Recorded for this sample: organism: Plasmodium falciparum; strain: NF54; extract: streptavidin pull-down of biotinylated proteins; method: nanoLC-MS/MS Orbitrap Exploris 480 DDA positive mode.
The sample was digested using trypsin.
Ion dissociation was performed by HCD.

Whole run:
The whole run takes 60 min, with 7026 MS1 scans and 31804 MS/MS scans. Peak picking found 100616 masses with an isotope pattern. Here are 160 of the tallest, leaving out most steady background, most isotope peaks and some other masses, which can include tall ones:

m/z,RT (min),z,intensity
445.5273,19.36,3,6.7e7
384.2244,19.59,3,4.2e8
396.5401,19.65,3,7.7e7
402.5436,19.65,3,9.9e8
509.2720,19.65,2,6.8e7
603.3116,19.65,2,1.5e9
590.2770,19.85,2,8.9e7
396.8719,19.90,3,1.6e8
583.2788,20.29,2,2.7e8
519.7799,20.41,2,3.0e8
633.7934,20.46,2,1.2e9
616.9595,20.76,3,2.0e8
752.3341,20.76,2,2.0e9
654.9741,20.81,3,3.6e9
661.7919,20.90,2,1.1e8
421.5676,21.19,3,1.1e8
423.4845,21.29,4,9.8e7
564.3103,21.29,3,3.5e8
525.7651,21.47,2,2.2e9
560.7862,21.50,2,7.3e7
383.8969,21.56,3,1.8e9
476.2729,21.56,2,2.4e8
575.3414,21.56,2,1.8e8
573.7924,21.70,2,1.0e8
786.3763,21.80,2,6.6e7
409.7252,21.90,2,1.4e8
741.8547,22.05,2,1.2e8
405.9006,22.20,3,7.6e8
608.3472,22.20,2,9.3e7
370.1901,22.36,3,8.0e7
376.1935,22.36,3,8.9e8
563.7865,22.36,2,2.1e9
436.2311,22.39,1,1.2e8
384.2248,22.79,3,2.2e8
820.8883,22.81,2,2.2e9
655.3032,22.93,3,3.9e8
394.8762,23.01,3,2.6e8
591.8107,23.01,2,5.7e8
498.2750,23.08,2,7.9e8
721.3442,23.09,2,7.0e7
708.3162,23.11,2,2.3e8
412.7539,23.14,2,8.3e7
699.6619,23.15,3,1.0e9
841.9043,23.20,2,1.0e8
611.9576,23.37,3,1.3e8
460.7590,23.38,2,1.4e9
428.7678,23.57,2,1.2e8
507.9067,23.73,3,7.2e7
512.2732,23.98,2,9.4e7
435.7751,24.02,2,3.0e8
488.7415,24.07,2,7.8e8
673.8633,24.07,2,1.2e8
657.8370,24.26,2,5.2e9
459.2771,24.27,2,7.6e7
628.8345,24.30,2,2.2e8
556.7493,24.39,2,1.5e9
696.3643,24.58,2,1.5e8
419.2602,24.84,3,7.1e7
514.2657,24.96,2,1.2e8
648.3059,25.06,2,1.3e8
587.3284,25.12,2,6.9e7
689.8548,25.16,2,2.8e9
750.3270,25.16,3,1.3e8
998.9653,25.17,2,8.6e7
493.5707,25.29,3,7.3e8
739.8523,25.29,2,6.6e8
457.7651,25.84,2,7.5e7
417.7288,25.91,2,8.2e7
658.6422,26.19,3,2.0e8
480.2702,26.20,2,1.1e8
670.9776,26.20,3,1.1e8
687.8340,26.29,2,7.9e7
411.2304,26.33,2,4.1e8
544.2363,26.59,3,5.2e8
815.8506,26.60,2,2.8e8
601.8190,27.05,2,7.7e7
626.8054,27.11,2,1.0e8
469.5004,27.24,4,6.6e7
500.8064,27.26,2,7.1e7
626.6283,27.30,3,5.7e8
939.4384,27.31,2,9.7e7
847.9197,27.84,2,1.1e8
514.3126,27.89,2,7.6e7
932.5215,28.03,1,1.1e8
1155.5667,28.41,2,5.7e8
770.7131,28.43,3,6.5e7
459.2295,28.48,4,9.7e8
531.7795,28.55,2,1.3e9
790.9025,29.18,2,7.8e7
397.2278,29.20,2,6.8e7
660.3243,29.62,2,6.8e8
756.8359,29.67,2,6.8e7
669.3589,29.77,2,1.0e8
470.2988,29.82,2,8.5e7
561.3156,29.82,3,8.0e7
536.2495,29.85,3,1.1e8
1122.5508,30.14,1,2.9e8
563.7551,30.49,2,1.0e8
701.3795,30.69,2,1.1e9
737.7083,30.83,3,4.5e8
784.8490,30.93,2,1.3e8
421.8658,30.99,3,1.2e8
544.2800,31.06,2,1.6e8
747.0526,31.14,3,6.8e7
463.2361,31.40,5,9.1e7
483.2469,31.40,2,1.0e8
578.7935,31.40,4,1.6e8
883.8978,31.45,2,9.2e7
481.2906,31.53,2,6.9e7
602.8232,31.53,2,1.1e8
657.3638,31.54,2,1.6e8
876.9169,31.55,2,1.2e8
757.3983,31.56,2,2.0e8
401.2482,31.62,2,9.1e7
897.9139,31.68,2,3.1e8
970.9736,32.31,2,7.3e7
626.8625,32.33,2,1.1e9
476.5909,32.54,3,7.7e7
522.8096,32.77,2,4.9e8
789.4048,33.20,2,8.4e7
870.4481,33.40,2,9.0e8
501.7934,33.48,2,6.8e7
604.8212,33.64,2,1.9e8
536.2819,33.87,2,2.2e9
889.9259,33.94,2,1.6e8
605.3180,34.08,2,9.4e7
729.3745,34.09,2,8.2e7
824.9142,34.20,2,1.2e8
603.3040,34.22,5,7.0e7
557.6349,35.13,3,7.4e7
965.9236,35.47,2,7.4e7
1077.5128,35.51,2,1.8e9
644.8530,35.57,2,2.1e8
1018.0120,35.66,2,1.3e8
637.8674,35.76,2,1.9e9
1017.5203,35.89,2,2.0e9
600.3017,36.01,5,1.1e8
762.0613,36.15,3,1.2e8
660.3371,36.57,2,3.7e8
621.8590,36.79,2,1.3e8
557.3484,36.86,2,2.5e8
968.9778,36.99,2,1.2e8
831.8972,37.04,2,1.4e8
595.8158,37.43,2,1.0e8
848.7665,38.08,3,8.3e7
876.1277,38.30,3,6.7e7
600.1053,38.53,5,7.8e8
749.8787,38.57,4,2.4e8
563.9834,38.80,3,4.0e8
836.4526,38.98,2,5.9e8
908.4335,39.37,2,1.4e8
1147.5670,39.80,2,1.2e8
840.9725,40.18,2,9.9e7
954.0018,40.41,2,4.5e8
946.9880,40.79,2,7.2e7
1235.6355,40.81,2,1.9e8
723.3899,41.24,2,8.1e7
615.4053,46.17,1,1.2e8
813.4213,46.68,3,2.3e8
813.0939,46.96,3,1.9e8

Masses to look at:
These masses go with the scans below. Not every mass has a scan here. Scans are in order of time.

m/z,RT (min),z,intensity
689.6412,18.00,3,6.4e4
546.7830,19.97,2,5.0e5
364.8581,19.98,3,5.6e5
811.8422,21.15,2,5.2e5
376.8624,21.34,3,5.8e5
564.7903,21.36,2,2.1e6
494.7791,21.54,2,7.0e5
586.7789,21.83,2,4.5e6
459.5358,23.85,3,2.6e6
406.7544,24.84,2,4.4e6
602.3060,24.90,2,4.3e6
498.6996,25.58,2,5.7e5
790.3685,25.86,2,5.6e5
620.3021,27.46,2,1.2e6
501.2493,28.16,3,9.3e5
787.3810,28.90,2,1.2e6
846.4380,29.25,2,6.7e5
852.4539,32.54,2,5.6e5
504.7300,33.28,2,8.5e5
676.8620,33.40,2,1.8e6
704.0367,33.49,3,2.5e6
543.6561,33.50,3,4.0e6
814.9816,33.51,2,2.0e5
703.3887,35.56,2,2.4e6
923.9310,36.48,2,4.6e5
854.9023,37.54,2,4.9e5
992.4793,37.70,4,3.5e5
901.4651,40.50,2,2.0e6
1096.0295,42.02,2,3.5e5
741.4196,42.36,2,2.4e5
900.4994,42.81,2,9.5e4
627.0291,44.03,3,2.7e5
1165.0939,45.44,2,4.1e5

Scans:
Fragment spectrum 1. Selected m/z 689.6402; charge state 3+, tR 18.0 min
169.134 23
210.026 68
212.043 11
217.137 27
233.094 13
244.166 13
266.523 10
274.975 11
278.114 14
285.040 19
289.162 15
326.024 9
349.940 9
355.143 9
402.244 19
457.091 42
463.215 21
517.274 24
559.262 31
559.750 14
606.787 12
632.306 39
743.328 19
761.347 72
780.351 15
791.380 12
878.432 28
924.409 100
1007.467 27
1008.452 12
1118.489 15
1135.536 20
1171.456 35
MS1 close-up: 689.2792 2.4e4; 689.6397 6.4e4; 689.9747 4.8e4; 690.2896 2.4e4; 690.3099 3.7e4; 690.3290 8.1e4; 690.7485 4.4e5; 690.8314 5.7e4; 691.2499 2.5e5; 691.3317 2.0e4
Proposed peptides: unidentified

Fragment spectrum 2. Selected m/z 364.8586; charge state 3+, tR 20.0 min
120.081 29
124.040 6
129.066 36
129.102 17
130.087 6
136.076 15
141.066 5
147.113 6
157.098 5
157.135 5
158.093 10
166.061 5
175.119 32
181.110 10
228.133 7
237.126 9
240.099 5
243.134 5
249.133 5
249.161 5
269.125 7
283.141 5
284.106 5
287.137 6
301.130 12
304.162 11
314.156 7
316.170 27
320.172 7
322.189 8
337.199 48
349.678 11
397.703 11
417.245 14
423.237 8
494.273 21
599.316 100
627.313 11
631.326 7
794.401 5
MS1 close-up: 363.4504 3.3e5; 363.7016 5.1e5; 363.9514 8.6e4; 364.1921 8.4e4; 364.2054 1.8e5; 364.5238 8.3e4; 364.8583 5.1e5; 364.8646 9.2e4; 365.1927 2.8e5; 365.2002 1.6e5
Proposed peptides: {"NAIYHATFR": "almost certain"}
Assigned peaks: immonium F (120.081), immonium Y (136.076), a2 (158.093), y1 (175.119), y5^2 (316.170), y2 (322.189), y6^2 (397.703), y3 (423.237), y4 (494.273), y5 (631.326), y6 (794.401)

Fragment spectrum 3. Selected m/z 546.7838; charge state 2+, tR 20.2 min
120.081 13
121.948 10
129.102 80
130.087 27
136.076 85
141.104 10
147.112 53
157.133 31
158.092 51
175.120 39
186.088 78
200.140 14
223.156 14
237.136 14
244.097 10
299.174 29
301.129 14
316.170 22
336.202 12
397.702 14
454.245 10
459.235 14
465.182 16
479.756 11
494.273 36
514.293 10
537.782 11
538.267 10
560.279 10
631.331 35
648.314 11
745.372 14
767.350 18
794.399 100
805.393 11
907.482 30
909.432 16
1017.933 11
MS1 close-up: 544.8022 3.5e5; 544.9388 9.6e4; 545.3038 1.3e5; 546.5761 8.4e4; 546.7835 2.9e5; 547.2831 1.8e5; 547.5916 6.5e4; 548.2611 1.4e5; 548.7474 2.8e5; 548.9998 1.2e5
Same neutral mass as scan 2, at another charge and at about the same time. Shared peaks include scan 2's y1, y4, y5, y5^2, y6 and y6^2.
Proposed peptides: {"NAIYHATFR": "almost certain"}
Assigned peaks: immonium F (120.081), immonium Y (136.076), a2 (158.092), y1 (175.120), b2 (186.088), b3 (299.174), int YH (301.129), y5^2 (316.170), y6^2 (397.702), y7^2 (454.245), y4 (494.273), precursor-18^2 (537.782), precursor-17^2 (538.267), y5 (631.331), y6 (794.399), y7 (907.482)

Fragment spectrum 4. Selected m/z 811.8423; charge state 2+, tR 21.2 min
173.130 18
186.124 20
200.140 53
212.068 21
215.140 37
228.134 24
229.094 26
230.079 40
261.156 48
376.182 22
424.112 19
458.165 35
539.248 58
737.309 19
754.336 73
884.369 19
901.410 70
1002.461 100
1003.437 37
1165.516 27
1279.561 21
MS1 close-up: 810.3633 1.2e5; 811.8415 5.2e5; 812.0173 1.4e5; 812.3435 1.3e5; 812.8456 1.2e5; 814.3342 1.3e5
Proposed peptides: {"DNNNYTFSQYDNK": "almost certain"}
Assigned peaks: b2-18 (212.068), int NN (229.094), b2 (230.079), y2 (261.156), y3 (376.182), b4 (458.165), y4 (539.248), y6-17 (737.309), y6 (754.336), y7-17 (884.369), y7 (901.410), y8 (1002.461), y9 (1165.516), y10 (1279.561)

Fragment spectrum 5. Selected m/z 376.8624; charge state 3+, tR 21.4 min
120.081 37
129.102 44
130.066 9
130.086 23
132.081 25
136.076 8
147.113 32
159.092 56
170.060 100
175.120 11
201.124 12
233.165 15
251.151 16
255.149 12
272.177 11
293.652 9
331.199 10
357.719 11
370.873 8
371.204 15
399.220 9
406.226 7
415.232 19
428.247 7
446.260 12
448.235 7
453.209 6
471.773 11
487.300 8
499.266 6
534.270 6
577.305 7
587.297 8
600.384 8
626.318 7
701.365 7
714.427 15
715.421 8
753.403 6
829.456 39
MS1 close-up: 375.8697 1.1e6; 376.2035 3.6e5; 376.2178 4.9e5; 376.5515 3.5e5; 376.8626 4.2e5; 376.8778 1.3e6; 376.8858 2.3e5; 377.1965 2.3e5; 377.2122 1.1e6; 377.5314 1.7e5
Proposed peptides: {"IHDSVMEGLK": "almost certain"}
Assigned peaks: y1-18 (129.102), y1-17 (130.086), y1 (147.113), b2 (251.151), y4-18 (428.247), y4 (446.260), b4 (453.209), b5-18 (534.270), y5 (577.305)
Probable co-eluting peptide: WINNLRPSK, 3+, precursor 376.55. Ions: y3 (331.199), y4 (487.300), y5 (600.384), y6 (714.427)

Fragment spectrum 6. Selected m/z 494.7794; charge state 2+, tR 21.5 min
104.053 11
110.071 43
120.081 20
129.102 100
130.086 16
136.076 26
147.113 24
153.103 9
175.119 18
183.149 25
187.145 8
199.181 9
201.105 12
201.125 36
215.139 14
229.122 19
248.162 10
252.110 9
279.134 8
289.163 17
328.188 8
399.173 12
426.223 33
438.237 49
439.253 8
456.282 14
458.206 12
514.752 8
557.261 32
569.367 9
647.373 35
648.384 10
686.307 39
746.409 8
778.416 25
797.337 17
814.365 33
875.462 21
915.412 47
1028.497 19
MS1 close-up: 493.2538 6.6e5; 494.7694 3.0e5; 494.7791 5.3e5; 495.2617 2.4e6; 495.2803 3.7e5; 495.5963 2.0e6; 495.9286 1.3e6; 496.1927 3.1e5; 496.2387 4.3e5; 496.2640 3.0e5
Proposed peptides: {"IPMSQAITK": "highly likely"}
Assigned peaks: immonium M (104.053), y1-18 (129.102), y1-17 (130.086), y1 (147.113), a2 (183.149), y2 (248.162), y8^2 (438.237), y6 (647.373), y7 (778.416), y8 (875.462)
Probable co-eluting peptide: KVDILTQEMHNR, 3+, precursor 495.26. Ions: y1 (175.119), y2 (289.163), y3 (426.223), b4 (456.282), y4 (557.261), b5 (569.367), y5 (686.307), y6 (814.365), y7 (915.412), y8 (1028.497)

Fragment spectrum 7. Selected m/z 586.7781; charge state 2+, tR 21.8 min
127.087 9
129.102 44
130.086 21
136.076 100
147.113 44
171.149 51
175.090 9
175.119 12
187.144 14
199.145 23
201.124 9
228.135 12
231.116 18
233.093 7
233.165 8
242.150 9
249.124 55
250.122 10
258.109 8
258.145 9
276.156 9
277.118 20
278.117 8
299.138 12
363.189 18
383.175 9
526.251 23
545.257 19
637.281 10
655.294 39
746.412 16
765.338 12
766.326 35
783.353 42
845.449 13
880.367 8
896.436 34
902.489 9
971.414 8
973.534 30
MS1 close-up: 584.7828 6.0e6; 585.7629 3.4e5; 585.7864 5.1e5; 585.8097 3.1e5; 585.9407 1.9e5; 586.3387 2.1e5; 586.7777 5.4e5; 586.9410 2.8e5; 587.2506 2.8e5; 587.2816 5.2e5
Proposed peptides: {"EFIQEYSEK": "almost certain"}
Assigned peaks: y1-18 (129.102), y1-17 (130.086), immonium Y (136.076), y1 (147.113), int IQ (242.150), a2 (249.124), int QE (258.109), y2-18 (258.145), y2 (276.156), b2 (277.118), y3 (363.189), y6-18^2 (383.175), y4 (526.251), y5-18 (637.281), y5 (655.294), y6-18 (765.338), y6-17 (766.326), y6 (783.353), b7-17 (880.367), y7 (896.436)

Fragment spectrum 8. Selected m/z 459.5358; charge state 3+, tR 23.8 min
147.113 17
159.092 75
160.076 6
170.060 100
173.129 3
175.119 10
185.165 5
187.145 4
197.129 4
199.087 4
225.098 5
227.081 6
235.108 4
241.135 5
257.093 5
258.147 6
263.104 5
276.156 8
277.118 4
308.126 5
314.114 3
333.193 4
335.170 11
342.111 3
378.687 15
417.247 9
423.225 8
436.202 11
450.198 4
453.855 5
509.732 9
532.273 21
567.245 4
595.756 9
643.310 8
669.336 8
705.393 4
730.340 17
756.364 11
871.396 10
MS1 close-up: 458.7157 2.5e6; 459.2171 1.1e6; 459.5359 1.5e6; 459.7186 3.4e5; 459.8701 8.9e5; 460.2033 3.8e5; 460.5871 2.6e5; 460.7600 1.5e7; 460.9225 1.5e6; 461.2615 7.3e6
Proposed peptides: {"WGDFDSHDIER": "almost certain"}
Assigned peaks: immonium W (159.092), y1 (175.119), int SH (225.098), int DF-28 (235.108), int DF (263.104), y5^2 (335.170), y6^2 (378.687), y3 (417.247), y7^2 (436.202), precursor-17^3 (453.855), y8^2 (509.732), y4 (532.273), y9^2 (567.245), y10^2 (595.756), y5 (669.336), y6 (756.364), y7 (871.396)

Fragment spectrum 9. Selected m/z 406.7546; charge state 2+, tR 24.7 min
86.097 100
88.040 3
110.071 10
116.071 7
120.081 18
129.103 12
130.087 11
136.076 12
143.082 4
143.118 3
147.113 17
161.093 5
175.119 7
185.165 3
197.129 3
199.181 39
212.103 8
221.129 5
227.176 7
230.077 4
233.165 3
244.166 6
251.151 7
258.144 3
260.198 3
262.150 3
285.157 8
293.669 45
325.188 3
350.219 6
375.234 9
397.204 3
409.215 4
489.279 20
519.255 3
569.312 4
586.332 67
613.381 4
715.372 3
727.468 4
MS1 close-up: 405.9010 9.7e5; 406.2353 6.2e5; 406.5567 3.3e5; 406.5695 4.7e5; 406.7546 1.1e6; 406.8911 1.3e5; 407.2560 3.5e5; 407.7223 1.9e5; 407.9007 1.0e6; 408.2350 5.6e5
Proposed peptides: {"LLPNLSR": "almost certain"}
Assigned peaks: immonium L/I (86.097), y1 (175.119), a2 (199.181), int PN (212.103), b2 (227.176), y2 (262.150), y5-17^2 (285.157), y5^2 (293.669), int LPN (325.188), y3 (375.234), y4 (489.279), y5-17 (569.312), y5 (586.332)

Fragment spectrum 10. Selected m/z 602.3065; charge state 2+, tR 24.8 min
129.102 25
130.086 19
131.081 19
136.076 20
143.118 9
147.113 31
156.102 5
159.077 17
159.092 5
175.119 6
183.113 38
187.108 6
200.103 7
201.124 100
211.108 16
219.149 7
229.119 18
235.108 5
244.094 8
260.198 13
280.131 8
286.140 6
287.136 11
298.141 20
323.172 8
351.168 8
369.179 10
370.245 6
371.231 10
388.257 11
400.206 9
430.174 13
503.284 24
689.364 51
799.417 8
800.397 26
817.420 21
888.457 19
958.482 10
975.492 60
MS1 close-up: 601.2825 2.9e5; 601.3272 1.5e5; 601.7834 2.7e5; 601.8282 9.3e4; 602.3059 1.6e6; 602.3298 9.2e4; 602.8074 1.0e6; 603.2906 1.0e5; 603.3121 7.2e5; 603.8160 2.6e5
Proposed peptides: {"EVSAQWDQLK": "almost certain"}
Assigned peaks: y1-18 (129.102), y1-17 (130.086), int SA-28 (131.081), y1 (147.113), int SA (159.077), immonium W (159.092), int VS (187.108), int AQ (200.103), a2 (201.124), b2-18 (211.108), b2 (229.119), int DQ (244.094), y2 (260.198), int SAQ (287.136), b3-18 (298.141), b4-18 (369.179), y3-18 (370.245), y3-17 (371.231), y3 (388.257), y6-18^2 (400.206), int QWD (430.174), y4 (503.284), y5 (689.364), y6-18 (799.417), y6-17 (800.397), y6 (817.420), y7 (888.457), y8 (975.492)

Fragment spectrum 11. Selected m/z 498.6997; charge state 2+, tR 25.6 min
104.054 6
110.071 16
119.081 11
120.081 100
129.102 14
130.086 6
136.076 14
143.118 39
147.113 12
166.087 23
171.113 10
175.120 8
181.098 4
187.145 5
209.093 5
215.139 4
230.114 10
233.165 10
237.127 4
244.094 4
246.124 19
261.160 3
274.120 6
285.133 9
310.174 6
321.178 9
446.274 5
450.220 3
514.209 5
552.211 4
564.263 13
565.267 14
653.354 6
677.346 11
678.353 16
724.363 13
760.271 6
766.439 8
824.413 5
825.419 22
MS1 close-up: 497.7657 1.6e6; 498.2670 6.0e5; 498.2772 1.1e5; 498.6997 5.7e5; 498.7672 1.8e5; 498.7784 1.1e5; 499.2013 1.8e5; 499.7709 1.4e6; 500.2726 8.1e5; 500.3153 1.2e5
Proposed peptides: {"FHDNMDAF": "about even"}
Assigned peaks: immonium M (104.054), immonium H (110.071), immonium F (120.081), y1 (166.087), y2 (237.127), b2 (285.133), b4 (514.209), b6 (760.271)

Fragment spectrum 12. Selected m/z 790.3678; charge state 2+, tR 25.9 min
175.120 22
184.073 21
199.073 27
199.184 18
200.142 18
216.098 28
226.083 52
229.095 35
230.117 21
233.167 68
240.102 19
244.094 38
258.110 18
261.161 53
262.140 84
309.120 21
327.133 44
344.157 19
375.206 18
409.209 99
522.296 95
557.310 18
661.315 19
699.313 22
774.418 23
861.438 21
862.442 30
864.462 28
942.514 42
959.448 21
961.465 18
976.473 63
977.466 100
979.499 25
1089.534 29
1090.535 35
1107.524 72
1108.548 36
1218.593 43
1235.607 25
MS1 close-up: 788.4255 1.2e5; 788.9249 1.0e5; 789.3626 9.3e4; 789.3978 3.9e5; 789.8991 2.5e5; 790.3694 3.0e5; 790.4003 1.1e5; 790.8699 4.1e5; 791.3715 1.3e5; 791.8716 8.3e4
Proposed peptides: {"ENTQENDNILFDK": "almost certain"}
Assigned peaks: a2 (216.098), b2-18 (226.083), int TQ (230.117), int LF-28 (233.167), b2 (244.094), int QE (258.110), int LF (261.161), y2 (262.140), b3-18 (327.133), int NTQ (344.157), y6^2 (375.206), y3 (409.209), y4 (522.296), y7 (864.462), y8-17 (961.465), y9-18 (1089.534), y9-18 iso1 (1090.535), y9 (1107.524), y10 (1235.607)

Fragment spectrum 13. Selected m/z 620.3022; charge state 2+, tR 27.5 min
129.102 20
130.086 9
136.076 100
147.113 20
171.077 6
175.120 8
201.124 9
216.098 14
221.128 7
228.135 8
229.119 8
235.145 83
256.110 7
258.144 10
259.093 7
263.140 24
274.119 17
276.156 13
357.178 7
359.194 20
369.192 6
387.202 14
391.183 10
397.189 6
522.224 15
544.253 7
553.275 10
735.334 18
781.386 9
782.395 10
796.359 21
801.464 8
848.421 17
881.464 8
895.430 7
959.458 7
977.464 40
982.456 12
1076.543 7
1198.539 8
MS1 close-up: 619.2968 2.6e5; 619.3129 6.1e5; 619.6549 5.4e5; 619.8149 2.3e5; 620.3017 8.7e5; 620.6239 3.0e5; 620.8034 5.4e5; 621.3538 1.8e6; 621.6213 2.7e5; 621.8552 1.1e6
Proposed peptides: {"YVELNVMDEK": "almost certain"}
Assigned peaks: y1-18 (129.102), y1-17 (130.086), immonium Y (136.076), y1 (147.113), int VE-28 (201.124), int LN (228.135), int VE (229.119), a2 (235.145), y2-18 (258.144), b2 (263.140), y2 (276.156), int ELN (357.178), y3 (391.183), y4 (522.224), y6 (735.334), y7 (848.421), y8-18 (959.458), y8 (977.464)

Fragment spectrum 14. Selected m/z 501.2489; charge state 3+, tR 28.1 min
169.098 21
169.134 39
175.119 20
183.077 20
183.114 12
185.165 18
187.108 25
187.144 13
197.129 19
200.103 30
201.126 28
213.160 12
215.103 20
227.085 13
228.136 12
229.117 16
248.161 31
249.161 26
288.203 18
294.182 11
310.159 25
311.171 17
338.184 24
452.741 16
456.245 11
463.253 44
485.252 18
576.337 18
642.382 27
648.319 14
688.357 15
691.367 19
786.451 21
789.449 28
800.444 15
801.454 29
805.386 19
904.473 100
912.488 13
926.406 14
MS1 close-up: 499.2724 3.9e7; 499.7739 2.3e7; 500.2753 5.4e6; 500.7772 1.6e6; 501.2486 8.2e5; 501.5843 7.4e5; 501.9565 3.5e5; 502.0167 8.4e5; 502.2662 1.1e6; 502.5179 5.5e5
Proposed peptides: {"SLHFYYDISQTK": "almost certain"}
Assigned peaks: b2-18 (183.114), b2 (201.126), y2 (248.161), b3 (338.184), y4 (463.253), b4 (485.252), y5 (576.337), b5 (648.319), y6 (691.367), b7 (926.406)

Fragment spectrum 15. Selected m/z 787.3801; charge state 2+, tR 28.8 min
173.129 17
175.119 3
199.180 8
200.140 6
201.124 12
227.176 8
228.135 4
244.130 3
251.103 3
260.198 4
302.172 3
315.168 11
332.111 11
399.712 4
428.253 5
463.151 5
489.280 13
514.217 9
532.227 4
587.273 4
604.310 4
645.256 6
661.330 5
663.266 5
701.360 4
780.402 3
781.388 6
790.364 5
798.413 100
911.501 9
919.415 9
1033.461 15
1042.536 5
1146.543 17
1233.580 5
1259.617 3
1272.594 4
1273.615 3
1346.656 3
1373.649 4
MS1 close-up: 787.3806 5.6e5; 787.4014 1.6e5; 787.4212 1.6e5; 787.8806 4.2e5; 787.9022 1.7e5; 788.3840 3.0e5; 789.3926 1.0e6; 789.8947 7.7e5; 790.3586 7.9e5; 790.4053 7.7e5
Proposed peptides: {"SITDDMIPPDSNIR": "almost certain"}
Assigned peaks: a2 (173.129), y1 (175.119), int NI-28 (200.140), b2 (201.124), int NI (228.135), b3 (302.172), int SNI (315.168), int TDD (332.111), y7^2 (399.712), int TDDM (463.151), y4 (489.280), b5-18 (514.217), b5 (532.227), y5-17 (587.273), y5 (604.310), b6-18 (645.256), b6 (663.266), y6 (701.360), y7-18 (780.402), y7-17 (781.388), y7 (798.413), y8 (911.501), y9 (1042.536), y11 (1272.594), y12 (1373.649)

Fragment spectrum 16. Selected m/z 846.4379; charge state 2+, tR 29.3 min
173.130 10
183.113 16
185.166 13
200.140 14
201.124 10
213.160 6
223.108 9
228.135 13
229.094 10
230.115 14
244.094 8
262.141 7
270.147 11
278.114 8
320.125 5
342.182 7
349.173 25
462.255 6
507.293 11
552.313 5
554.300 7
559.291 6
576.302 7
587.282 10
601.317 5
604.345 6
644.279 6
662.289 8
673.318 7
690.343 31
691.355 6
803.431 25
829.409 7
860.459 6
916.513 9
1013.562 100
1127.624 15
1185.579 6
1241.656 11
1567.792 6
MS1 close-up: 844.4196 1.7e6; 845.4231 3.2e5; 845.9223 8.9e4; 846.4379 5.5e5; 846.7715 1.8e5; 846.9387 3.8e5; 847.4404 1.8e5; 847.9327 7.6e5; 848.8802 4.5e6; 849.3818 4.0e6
Proposed peptides: {"LSSYNNPIINNISDK": "almost certain"}
Assigned peaks: a2 (173.130), b2-18 (183.113), int IN-28 (200.140), b2 (201.124), int IN (228.135), int NN (229.094), y2 (262.141), b3-18 (270.147), int YN (278.114), int INN (342.182), y3 (349.173), y4 (462.255), y9^2 (507.293), int PIINN (552.313), y5 (576.302), b6-17 (662.289), y6-17 (673.318), y6 (690.343), y7 (803.431), y8 (916.513), y9 (1013.562), y10 (1127.624), y11 (1241.656)

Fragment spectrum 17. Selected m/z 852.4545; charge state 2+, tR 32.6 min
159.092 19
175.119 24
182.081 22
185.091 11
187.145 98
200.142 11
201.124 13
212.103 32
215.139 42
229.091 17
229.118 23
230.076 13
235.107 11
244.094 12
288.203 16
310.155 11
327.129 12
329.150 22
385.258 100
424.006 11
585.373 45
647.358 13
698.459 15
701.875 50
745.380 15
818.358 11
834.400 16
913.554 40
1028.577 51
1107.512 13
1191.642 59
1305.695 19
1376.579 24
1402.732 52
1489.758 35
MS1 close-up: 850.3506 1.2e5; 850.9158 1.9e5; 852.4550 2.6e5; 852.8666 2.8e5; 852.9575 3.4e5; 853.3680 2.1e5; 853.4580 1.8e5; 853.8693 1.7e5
Proposed peptides: {"TLSPNYDSQISIPLR": "almost certain"}
Assigned peaks: y1 (175.119), int SP (185.091), a2 (187.145), int LS (201.124), int PN (212.103), b2 (215.139), y2 (288.203), y3 (385.258), y5 (585.373), y6 (698.459), y12^2 (701.875), y13^2 (745.380), y8 (913.554), y9 (1028.577), y10 (1191.642), y11 (1305.695), y12 (1402.732), y13 (1489.758)

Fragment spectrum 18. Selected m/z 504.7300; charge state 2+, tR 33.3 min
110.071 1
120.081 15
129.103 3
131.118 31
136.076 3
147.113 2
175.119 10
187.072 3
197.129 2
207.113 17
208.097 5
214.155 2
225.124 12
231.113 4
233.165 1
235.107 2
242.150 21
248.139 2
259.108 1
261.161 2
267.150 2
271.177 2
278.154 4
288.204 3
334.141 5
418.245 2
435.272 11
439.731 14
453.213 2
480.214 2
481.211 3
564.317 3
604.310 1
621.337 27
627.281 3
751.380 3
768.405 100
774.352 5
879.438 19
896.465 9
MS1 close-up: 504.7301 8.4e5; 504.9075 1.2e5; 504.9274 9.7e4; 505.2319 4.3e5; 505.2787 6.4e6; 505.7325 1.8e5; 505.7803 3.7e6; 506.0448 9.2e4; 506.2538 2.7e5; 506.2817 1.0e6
Proposed peptides: {"SFFFSDMK": "highly likely"}
Assigned peaks: immonium F (120.081), y1-18 (129.103), y1 (147.113), a2 (207.113), b2 (235.107), y2 (278.154), y4 (480.214), y5 (627.281), y6 (774.352)
Probable co-eluting peptide: LQFGEFIR, 2+, precursor 505.28. Ions: y1 (175.119), b2 (242.150), y2 (288.204), y3 (435.272), y4 (564.317), y5 (621.337), y6 (768.405), y7 (896.465)

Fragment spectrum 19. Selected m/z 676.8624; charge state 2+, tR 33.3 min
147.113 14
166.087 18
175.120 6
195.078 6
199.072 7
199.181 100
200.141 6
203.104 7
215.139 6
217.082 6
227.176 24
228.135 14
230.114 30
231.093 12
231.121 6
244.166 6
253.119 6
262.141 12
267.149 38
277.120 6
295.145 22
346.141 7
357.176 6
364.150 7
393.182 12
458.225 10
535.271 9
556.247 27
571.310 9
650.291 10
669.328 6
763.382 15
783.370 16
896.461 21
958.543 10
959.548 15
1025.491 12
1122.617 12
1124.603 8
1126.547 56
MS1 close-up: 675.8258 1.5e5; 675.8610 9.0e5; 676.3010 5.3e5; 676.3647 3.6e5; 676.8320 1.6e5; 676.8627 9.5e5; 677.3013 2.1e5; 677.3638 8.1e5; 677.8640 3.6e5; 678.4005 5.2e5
Proposed peptides: {"LITEINIYMDK": "almost certain"}
Assigned peaks: y1 (147.113), a2 (199.181), int IN-28 (200.141), int IT (215.139), b2 (227.176), int IN (228.135), y2 (262.141), int EIN (357.176), y3 (393.182), int TEIN (458.225), y4 (556.247), y5 (669.328), y6 (783.370), y7 (896.461), y8 (1025.491), y9 (1126.547)

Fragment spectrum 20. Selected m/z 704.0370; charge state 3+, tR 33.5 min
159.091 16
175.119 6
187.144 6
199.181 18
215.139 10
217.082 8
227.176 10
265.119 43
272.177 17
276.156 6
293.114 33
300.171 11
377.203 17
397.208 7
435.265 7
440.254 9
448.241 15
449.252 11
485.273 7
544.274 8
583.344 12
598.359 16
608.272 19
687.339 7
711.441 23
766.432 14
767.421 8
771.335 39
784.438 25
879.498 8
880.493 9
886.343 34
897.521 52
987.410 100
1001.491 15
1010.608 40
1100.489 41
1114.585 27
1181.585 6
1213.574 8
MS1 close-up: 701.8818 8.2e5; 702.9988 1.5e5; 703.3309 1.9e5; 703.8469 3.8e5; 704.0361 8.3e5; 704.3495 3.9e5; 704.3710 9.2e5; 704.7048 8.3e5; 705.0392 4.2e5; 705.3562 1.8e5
Proposed peptides: {"WLKPTGTLLITDYC(+57.02)ATEK": "almost certain"}
Assigned peaks: immonium W (159.091), int TL-28 (187.144), int LL-28 (199.181), int TL (215.139), int TD (217.082), int LL (227.176), a2 (272.177), y2 (276.156), b2 (300.171), y3 (377.203), b8-18^2 (440.254), y4 (448.241), int PTGTLL (583.344), y5 (608.272), b7-18 (766.432), y6 (771.335), b7 (784.438), b8-17 (880.493), b8 (897.521), y8 (987.410), b9 (1010.608), y9 (1100.489), y10 (1213.574)

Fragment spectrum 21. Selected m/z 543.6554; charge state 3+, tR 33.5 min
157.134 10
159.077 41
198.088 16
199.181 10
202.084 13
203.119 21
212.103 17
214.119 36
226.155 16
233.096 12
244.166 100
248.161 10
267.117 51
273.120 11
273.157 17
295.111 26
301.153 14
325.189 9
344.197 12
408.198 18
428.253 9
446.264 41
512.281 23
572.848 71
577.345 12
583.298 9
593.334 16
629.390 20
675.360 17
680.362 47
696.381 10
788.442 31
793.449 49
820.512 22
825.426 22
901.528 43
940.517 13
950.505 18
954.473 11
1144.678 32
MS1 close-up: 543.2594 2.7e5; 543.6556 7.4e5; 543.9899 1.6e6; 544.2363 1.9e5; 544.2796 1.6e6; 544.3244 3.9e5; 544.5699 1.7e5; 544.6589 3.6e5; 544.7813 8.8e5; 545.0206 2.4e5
Proposed peptides: {"ASGGVLPNIHNVLLPK": "highly likely"}
Assigned peaks: b2 (159.077), b3-18 (198.088), int SGG (202.084), int GGV (214.119), y2-18 (226.155), y2 (244.166), b4 (273.120), int SGGV (301.153), int LPN (325.189), y10^2 (572.848), y11^2 (629.390), int PNIHNV (675.360), y7 (820.512), y10 (1144.678)

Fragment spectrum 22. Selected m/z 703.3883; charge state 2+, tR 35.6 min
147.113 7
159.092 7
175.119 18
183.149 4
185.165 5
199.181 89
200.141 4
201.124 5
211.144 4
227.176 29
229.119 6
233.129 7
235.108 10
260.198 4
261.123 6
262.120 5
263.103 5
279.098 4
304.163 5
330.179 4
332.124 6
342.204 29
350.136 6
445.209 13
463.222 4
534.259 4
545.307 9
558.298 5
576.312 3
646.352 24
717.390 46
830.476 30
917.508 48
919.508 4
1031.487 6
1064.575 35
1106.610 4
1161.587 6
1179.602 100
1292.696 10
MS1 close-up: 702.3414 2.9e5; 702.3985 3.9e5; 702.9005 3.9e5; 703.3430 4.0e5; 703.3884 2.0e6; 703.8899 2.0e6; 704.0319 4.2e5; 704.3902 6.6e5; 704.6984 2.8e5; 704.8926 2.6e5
Proposed peptides: {"IIDFSLATQIER": "almost certain"}
Assigned peaks: y1 (175.119), a2 (199.181), int SL (201.124), b2 (227.176), int ID (229.119), int FS (235.108), int DF (263.103), y2 (304.163), int DFS-18 (332.124), b3 (342.204), int DFS (350.136), int IDFS (463.222), y4 (545.307), b5-18 (558.298), b5 (576.312), y5 (646.352), y6 (717.390), y7 (830.476), y8 (917.508), y9 (1064.575), y10-18 (1161.587), y10 (1179.602), y11 (1292.696)

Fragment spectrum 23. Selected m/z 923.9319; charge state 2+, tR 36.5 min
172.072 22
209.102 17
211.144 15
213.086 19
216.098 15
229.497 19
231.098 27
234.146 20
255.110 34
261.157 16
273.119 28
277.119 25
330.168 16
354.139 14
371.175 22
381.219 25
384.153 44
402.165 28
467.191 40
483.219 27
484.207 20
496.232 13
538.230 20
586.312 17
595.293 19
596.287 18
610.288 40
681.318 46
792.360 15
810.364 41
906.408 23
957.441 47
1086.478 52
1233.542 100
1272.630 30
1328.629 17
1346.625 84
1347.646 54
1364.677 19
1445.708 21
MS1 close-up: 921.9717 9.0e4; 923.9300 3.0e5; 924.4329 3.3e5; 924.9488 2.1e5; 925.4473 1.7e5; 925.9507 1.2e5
Proposed peptides: {"GNTEVLFEFEANDFSK": "almost certain"}
Assigned peaks: b2 (172.072), int TE-18 (213.086), int NT (216.098), int TE (231.098), y2 (234.146), b3-18 (255.110), b3 (273.119), int FE (277.119), int TEV (330.168), y3 (381.219), b4-18 (384.153), b4 (402.165), b5-18 (483.219), b5-17 (484.207), y4 (496.232), y5 (610.288), y6 (681.318), y7-18 (792.360), y7 (810.364), y8 (957.441), y9 (1086.478), y10 (1233.542), y11-18 (1328.629), y11 (1346.625), y12 (1445.708)

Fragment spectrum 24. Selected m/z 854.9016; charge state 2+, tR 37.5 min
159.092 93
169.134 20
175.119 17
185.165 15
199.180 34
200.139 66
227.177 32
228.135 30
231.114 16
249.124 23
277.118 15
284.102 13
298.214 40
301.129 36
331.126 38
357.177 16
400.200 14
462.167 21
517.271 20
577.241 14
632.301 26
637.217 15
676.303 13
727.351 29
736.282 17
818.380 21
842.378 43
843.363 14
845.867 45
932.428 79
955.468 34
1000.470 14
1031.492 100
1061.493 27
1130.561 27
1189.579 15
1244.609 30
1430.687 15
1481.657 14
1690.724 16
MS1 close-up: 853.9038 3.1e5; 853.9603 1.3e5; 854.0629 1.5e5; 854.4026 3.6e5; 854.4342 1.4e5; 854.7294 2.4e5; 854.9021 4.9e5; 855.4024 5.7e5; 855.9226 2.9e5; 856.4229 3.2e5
Proposed peptides: {"NIEYQSFEEFFQK": "highly likely"}
Assigned peaks: a2 (200.139), b2 (228.135), b3 (357.177), y8 (1061.493), y11 (1481.657)

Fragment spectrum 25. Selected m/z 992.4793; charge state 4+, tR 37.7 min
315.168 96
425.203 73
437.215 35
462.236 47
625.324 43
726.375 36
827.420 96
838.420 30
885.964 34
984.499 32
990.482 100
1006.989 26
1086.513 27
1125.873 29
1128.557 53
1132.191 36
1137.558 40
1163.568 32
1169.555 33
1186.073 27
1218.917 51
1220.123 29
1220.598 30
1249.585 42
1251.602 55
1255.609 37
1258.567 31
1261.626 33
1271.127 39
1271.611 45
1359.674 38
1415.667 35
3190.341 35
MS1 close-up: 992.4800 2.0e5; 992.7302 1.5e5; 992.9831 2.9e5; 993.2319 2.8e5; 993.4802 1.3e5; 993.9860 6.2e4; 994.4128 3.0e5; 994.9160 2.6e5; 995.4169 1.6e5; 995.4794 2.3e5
Proposed peptides: {"SVQFLEDSSPLSHPIRPESYVSMENFYTTTVYDK": "highly likely"}
Assigned peaks: b3 (315.168), y3 (425.203), b4 (462.236), y5 (625.324), y6 (726.375), y7 (827.420), y8 (990.482), y9 (1137.558), b22-17^2 (1220.123), y10 (1251.602), y21-18^2 (1261.626), b25^2 (1415.667)

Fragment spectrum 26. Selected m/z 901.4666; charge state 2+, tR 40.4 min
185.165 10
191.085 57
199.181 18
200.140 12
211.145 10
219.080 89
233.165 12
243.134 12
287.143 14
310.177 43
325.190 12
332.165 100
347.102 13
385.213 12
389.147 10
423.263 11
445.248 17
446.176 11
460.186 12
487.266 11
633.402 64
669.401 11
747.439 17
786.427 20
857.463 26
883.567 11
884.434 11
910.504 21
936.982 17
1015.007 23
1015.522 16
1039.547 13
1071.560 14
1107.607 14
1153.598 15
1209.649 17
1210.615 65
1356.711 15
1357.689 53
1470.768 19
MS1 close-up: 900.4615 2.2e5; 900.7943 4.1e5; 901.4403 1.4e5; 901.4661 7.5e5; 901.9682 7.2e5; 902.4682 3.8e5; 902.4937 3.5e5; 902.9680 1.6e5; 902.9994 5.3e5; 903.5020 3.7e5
Proposed peptides: {"SMILFGNEYNPLIYK": "almost certain"}
Assigned peaks: a2 (191.085), int PL (211.145), b2 (219.080), y2 (310.177), int NPL (325.190), b3 (332.165), y3 (423.263), b4 (445.248), y5 (633.402), y6 (747.439), y7 (910.504), y8 (1039.547), y9 (1153.598), y10 (1210.615), y11 (1357.689), y12 (1470.768)
Probable co-eluting peptide: LGC(+57.02)EVLGVSVDSQFTHLAWINTPR, 3+, precursor 900.46. Ions: b4 (460.186), y4 (487.266), y6 (786.427), y7 (857.463), y9 (1107.607)

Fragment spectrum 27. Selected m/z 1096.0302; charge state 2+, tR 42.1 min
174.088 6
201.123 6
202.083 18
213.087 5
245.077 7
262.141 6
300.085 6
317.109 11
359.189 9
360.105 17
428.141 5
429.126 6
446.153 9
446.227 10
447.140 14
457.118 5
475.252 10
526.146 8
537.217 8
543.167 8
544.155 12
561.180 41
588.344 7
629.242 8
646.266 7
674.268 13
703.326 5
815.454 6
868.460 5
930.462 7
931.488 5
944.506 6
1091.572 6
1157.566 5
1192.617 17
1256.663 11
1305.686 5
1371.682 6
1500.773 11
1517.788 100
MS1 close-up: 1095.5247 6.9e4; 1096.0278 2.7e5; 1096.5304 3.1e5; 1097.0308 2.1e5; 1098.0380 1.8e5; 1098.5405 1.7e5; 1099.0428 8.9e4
Proposed peptides: {"NSDEDIPDITFENLLNVDK": "almost certain"}
Assigned peaks: a2 (174.088), b2 (202.083), int PD (213.087), int DE (245.077), y2 (262.141), b3-17 (300.085), b3 (317.109), int DED (360.105), b4-18 (428.141), b4-17 (429.126), b4 (446.153), int SDED (447.140), y4 (475.252), b5-18 (543.167), b5-17 (544.155), b5 (561.180), y5 (588.344), a6 (646.266), b6 (674.268), y7 (815.454), y8 (944.506), y9 (1091.572), y10 (1192.617), y13-17 (1500.773), y13 (1517.788)

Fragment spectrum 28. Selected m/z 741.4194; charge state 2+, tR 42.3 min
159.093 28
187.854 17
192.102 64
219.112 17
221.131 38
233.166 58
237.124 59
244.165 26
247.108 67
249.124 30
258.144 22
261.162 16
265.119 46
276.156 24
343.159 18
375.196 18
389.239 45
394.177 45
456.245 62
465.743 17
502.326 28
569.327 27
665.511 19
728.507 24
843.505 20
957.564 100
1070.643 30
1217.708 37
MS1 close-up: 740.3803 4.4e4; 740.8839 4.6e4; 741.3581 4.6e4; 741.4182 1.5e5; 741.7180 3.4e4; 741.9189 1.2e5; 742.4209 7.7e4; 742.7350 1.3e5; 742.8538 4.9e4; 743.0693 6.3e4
Proposed peptides: {"YTFINDLLIIEK": "almost certain"}
Assigned peaks: int TF-28 (221.131), int FI-28 (233.166), a2 (237.124), b2-18 (247.108), int TF (249.124), y2-18 (258.144), int FI (261.162), b2 (265.119), y2 (276.156), int IND (343.159), y3 (389.239), b3-18 (394.177), int INDL (456.245), y4 (502.326), y7 (843.505), y8 (957.564), y9 (1070.643), y10 (1217.708)

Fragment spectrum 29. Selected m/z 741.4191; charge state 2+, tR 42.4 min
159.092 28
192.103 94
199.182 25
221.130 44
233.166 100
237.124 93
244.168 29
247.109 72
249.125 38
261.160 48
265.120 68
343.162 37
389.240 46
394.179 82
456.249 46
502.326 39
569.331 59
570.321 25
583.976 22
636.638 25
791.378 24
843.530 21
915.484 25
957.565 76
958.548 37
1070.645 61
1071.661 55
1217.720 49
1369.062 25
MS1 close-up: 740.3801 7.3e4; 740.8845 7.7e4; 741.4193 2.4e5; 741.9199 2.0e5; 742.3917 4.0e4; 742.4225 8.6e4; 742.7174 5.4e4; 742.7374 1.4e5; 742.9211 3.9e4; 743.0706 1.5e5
Same precursor as scan 28 and at about the same time. The peaks in common include that scan's b2, y3, y4, y8, y9 and y10.
Proposed peptides: {"YTFINDLLIIEK": "almost certain"}
Assigned peaks: int TF-28 (221.130), int FI-28 (233.166), a2 (237.124), b2-18 (247.109), int TF (249.125), int FI (261.160), b2 (265.120), int IND (343.162), y3 (389.240), b3-18 (394.179), int INDL (456.249), y4 (502.326), y7 (843.530), y8 (957.565), y9 (1070.645), y10 (1217.720)

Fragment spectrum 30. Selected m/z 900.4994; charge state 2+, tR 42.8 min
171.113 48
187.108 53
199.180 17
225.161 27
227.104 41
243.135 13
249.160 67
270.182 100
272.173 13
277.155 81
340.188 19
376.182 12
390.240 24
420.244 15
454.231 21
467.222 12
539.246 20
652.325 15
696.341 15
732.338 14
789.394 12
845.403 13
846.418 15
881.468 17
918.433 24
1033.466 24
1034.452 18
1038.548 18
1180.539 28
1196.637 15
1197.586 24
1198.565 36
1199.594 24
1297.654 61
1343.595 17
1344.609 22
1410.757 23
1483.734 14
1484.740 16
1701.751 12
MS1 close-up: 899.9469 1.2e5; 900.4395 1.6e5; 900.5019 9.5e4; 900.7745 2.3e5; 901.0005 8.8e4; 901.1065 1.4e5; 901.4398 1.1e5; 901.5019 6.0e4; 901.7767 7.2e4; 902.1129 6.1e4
Proposed peptides: {"YIILTDTVSNLFSVSK": "highly likely"}
Assigned peaks: a2 (249.160), b2 (277.155), b3 (390.240), y4 (420.244), y8 (881.468), y11 (1196.637), y12 (1297.654), y13 (1410.757)

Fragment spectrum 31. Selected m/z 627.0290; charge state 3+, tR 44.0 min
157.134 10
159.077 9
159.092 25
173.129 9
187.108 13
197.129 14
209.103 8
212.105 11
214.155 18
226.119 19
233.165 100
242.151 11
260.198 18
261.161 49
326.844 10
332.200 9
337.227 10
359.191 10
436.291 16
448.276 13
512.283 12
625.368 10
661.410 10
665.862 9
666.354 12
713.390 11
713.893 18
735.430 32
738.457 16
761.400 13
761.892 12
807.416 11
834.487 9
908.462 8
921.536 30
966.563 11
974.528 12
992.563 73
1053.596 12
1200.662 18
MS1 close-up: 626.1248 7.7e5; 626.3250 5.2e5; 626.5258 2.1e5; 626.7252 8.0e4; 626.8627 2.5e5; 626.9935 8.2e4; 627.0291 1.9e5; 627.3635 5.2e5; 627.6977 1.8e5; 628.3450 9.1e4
Proposed peptides: {"QLIVPQFSDIILHDLK": "almost certain"}
Assigned peaks: a2 (214.155), b2 (242.151), y2 (260.198), b3-18 (337.227), b4-18 (436.291), y4 (512.283), y5 (625.368), b6-18 (661.410), y12^2 (713.390), y12^2 iso1 (713.893), y6 (738.457), y8 (966.563), y9 (1053.596), y10 (1200.662)
Probable co-eluting peptide: FLASVSTVLTSK, 2+, precursor 626.86. Ions: b2 (261.161), b3 (332.200), y4 (448.276), y7 (735.430), y10 (992.563)

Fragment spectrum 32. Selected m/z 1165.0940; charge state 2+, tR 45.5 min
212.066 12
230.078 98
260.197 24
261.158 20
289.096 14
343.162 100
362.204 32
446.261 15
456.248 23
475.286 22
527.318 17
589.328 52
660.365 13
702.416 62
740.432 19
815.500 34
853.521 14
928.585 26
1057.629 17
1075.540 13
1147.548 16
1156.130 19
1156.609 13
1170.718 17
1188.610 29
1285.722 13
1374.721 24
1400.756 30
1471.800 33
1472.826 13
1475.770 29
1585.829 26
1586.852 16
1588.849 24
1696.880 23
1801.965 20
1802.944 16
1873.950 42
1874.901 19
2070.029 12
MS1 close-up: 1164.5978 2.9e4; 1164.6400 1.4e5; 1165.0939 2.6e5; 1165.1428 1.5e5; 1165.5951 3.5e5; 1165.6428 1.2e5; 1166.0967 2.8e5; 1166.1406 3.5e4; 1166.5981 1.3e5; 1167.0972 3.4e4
Proposed peptides: {"DNLLC(+57.02)QNADDLELIINLTNK": "almost certain"}
Assigned peaks: b2-18 (212.066), b2 (230.078), y2 (261.158), int C(+57.02)Q (289.096), b3 (343.162), y3 (362.204), b4 (456.248), y4 (475.286), y5 (589.328), y6 (702.416), y7 (815.500), y8 (928.585), y9 (1057.629), y10 (1170.718), y11 (1285.722), y12 (1400.756), y13 (1471.800), y14 (1585.829), y15-17 (1696.880), y16 (1873.950)
Probable co-eluting peptide: KIEGVNVLTSVIESAQDVADLK, 2+, precursor 1164.64. Ions: y2 (260.197), y4 (446.261), b5 (527.318), b7 (740.432), b8 (853.521), y11 (1188.610), y13 (1374.721), y14 (1475.770), y15 (1588.849), y17 (1801.965)

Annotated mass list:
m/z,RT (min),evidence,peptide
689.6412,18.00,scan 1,unassigned
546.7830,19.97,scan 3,NAIYHATFR
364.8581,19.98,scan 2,NAIYHATFR
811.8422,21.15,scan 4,DNNNYTFSQYDNK
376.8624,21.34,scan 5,IHDSVMEGLK
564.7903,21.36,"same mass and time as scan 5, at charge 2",IHDSVMEGLK
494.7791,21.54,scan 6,IPMSQAITK
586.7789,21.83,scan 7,EFIQEYSEK
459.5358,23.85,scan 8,WGDFDSHDIER
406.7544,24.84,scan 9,LLPNLSR
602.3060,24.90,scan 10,EVSAQWDQLK
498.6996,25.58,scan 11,FHDNMDAF (uncertain)
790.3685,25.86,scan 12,ENTQENDNILFDK
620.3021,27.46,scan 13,YVELNVMDEK
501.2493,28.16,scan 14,SLHFYYDISQTK
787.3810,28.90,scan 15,SITDDMIPPDSNIR
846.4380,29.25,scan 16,LSSYNNPIINNISDK
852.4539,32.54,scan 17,TLSPNYDSQISIPLR
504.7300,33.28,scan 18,SFFFSDMK
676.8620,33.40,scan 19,LITEINIYMDK
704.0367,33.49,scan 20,WLKPTGTLLITDYC(+57.02)ATEK
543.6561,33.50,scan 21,ASGGVLPNIHNVLLPK
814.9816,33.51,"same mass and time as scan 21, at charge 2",ASGGVLPNIHNVLLPK
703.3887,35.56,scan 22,IIDFSLATQIER
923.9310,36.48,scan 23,GNTEVLFEFEANDFSK
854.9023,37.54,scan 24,NIEYQSFEEFFQK
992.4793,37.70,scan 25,SVQFLEDSSPLSHPIRPESYVSMENFYTTTVYDK
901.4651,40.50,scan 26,SMILFGNEYNPLIYK
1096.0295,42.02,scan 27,NSDEDIPDITFENLLNVDK
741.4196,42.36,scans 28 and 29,YTFINDLLIIEK
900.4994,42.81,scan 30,YIILTDTVSNLFSVSK
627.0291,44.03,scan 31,QLIVPQFSDIILHDLK
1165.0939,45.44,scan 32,DNLLC(+57.02)QNADDLELIINLTNK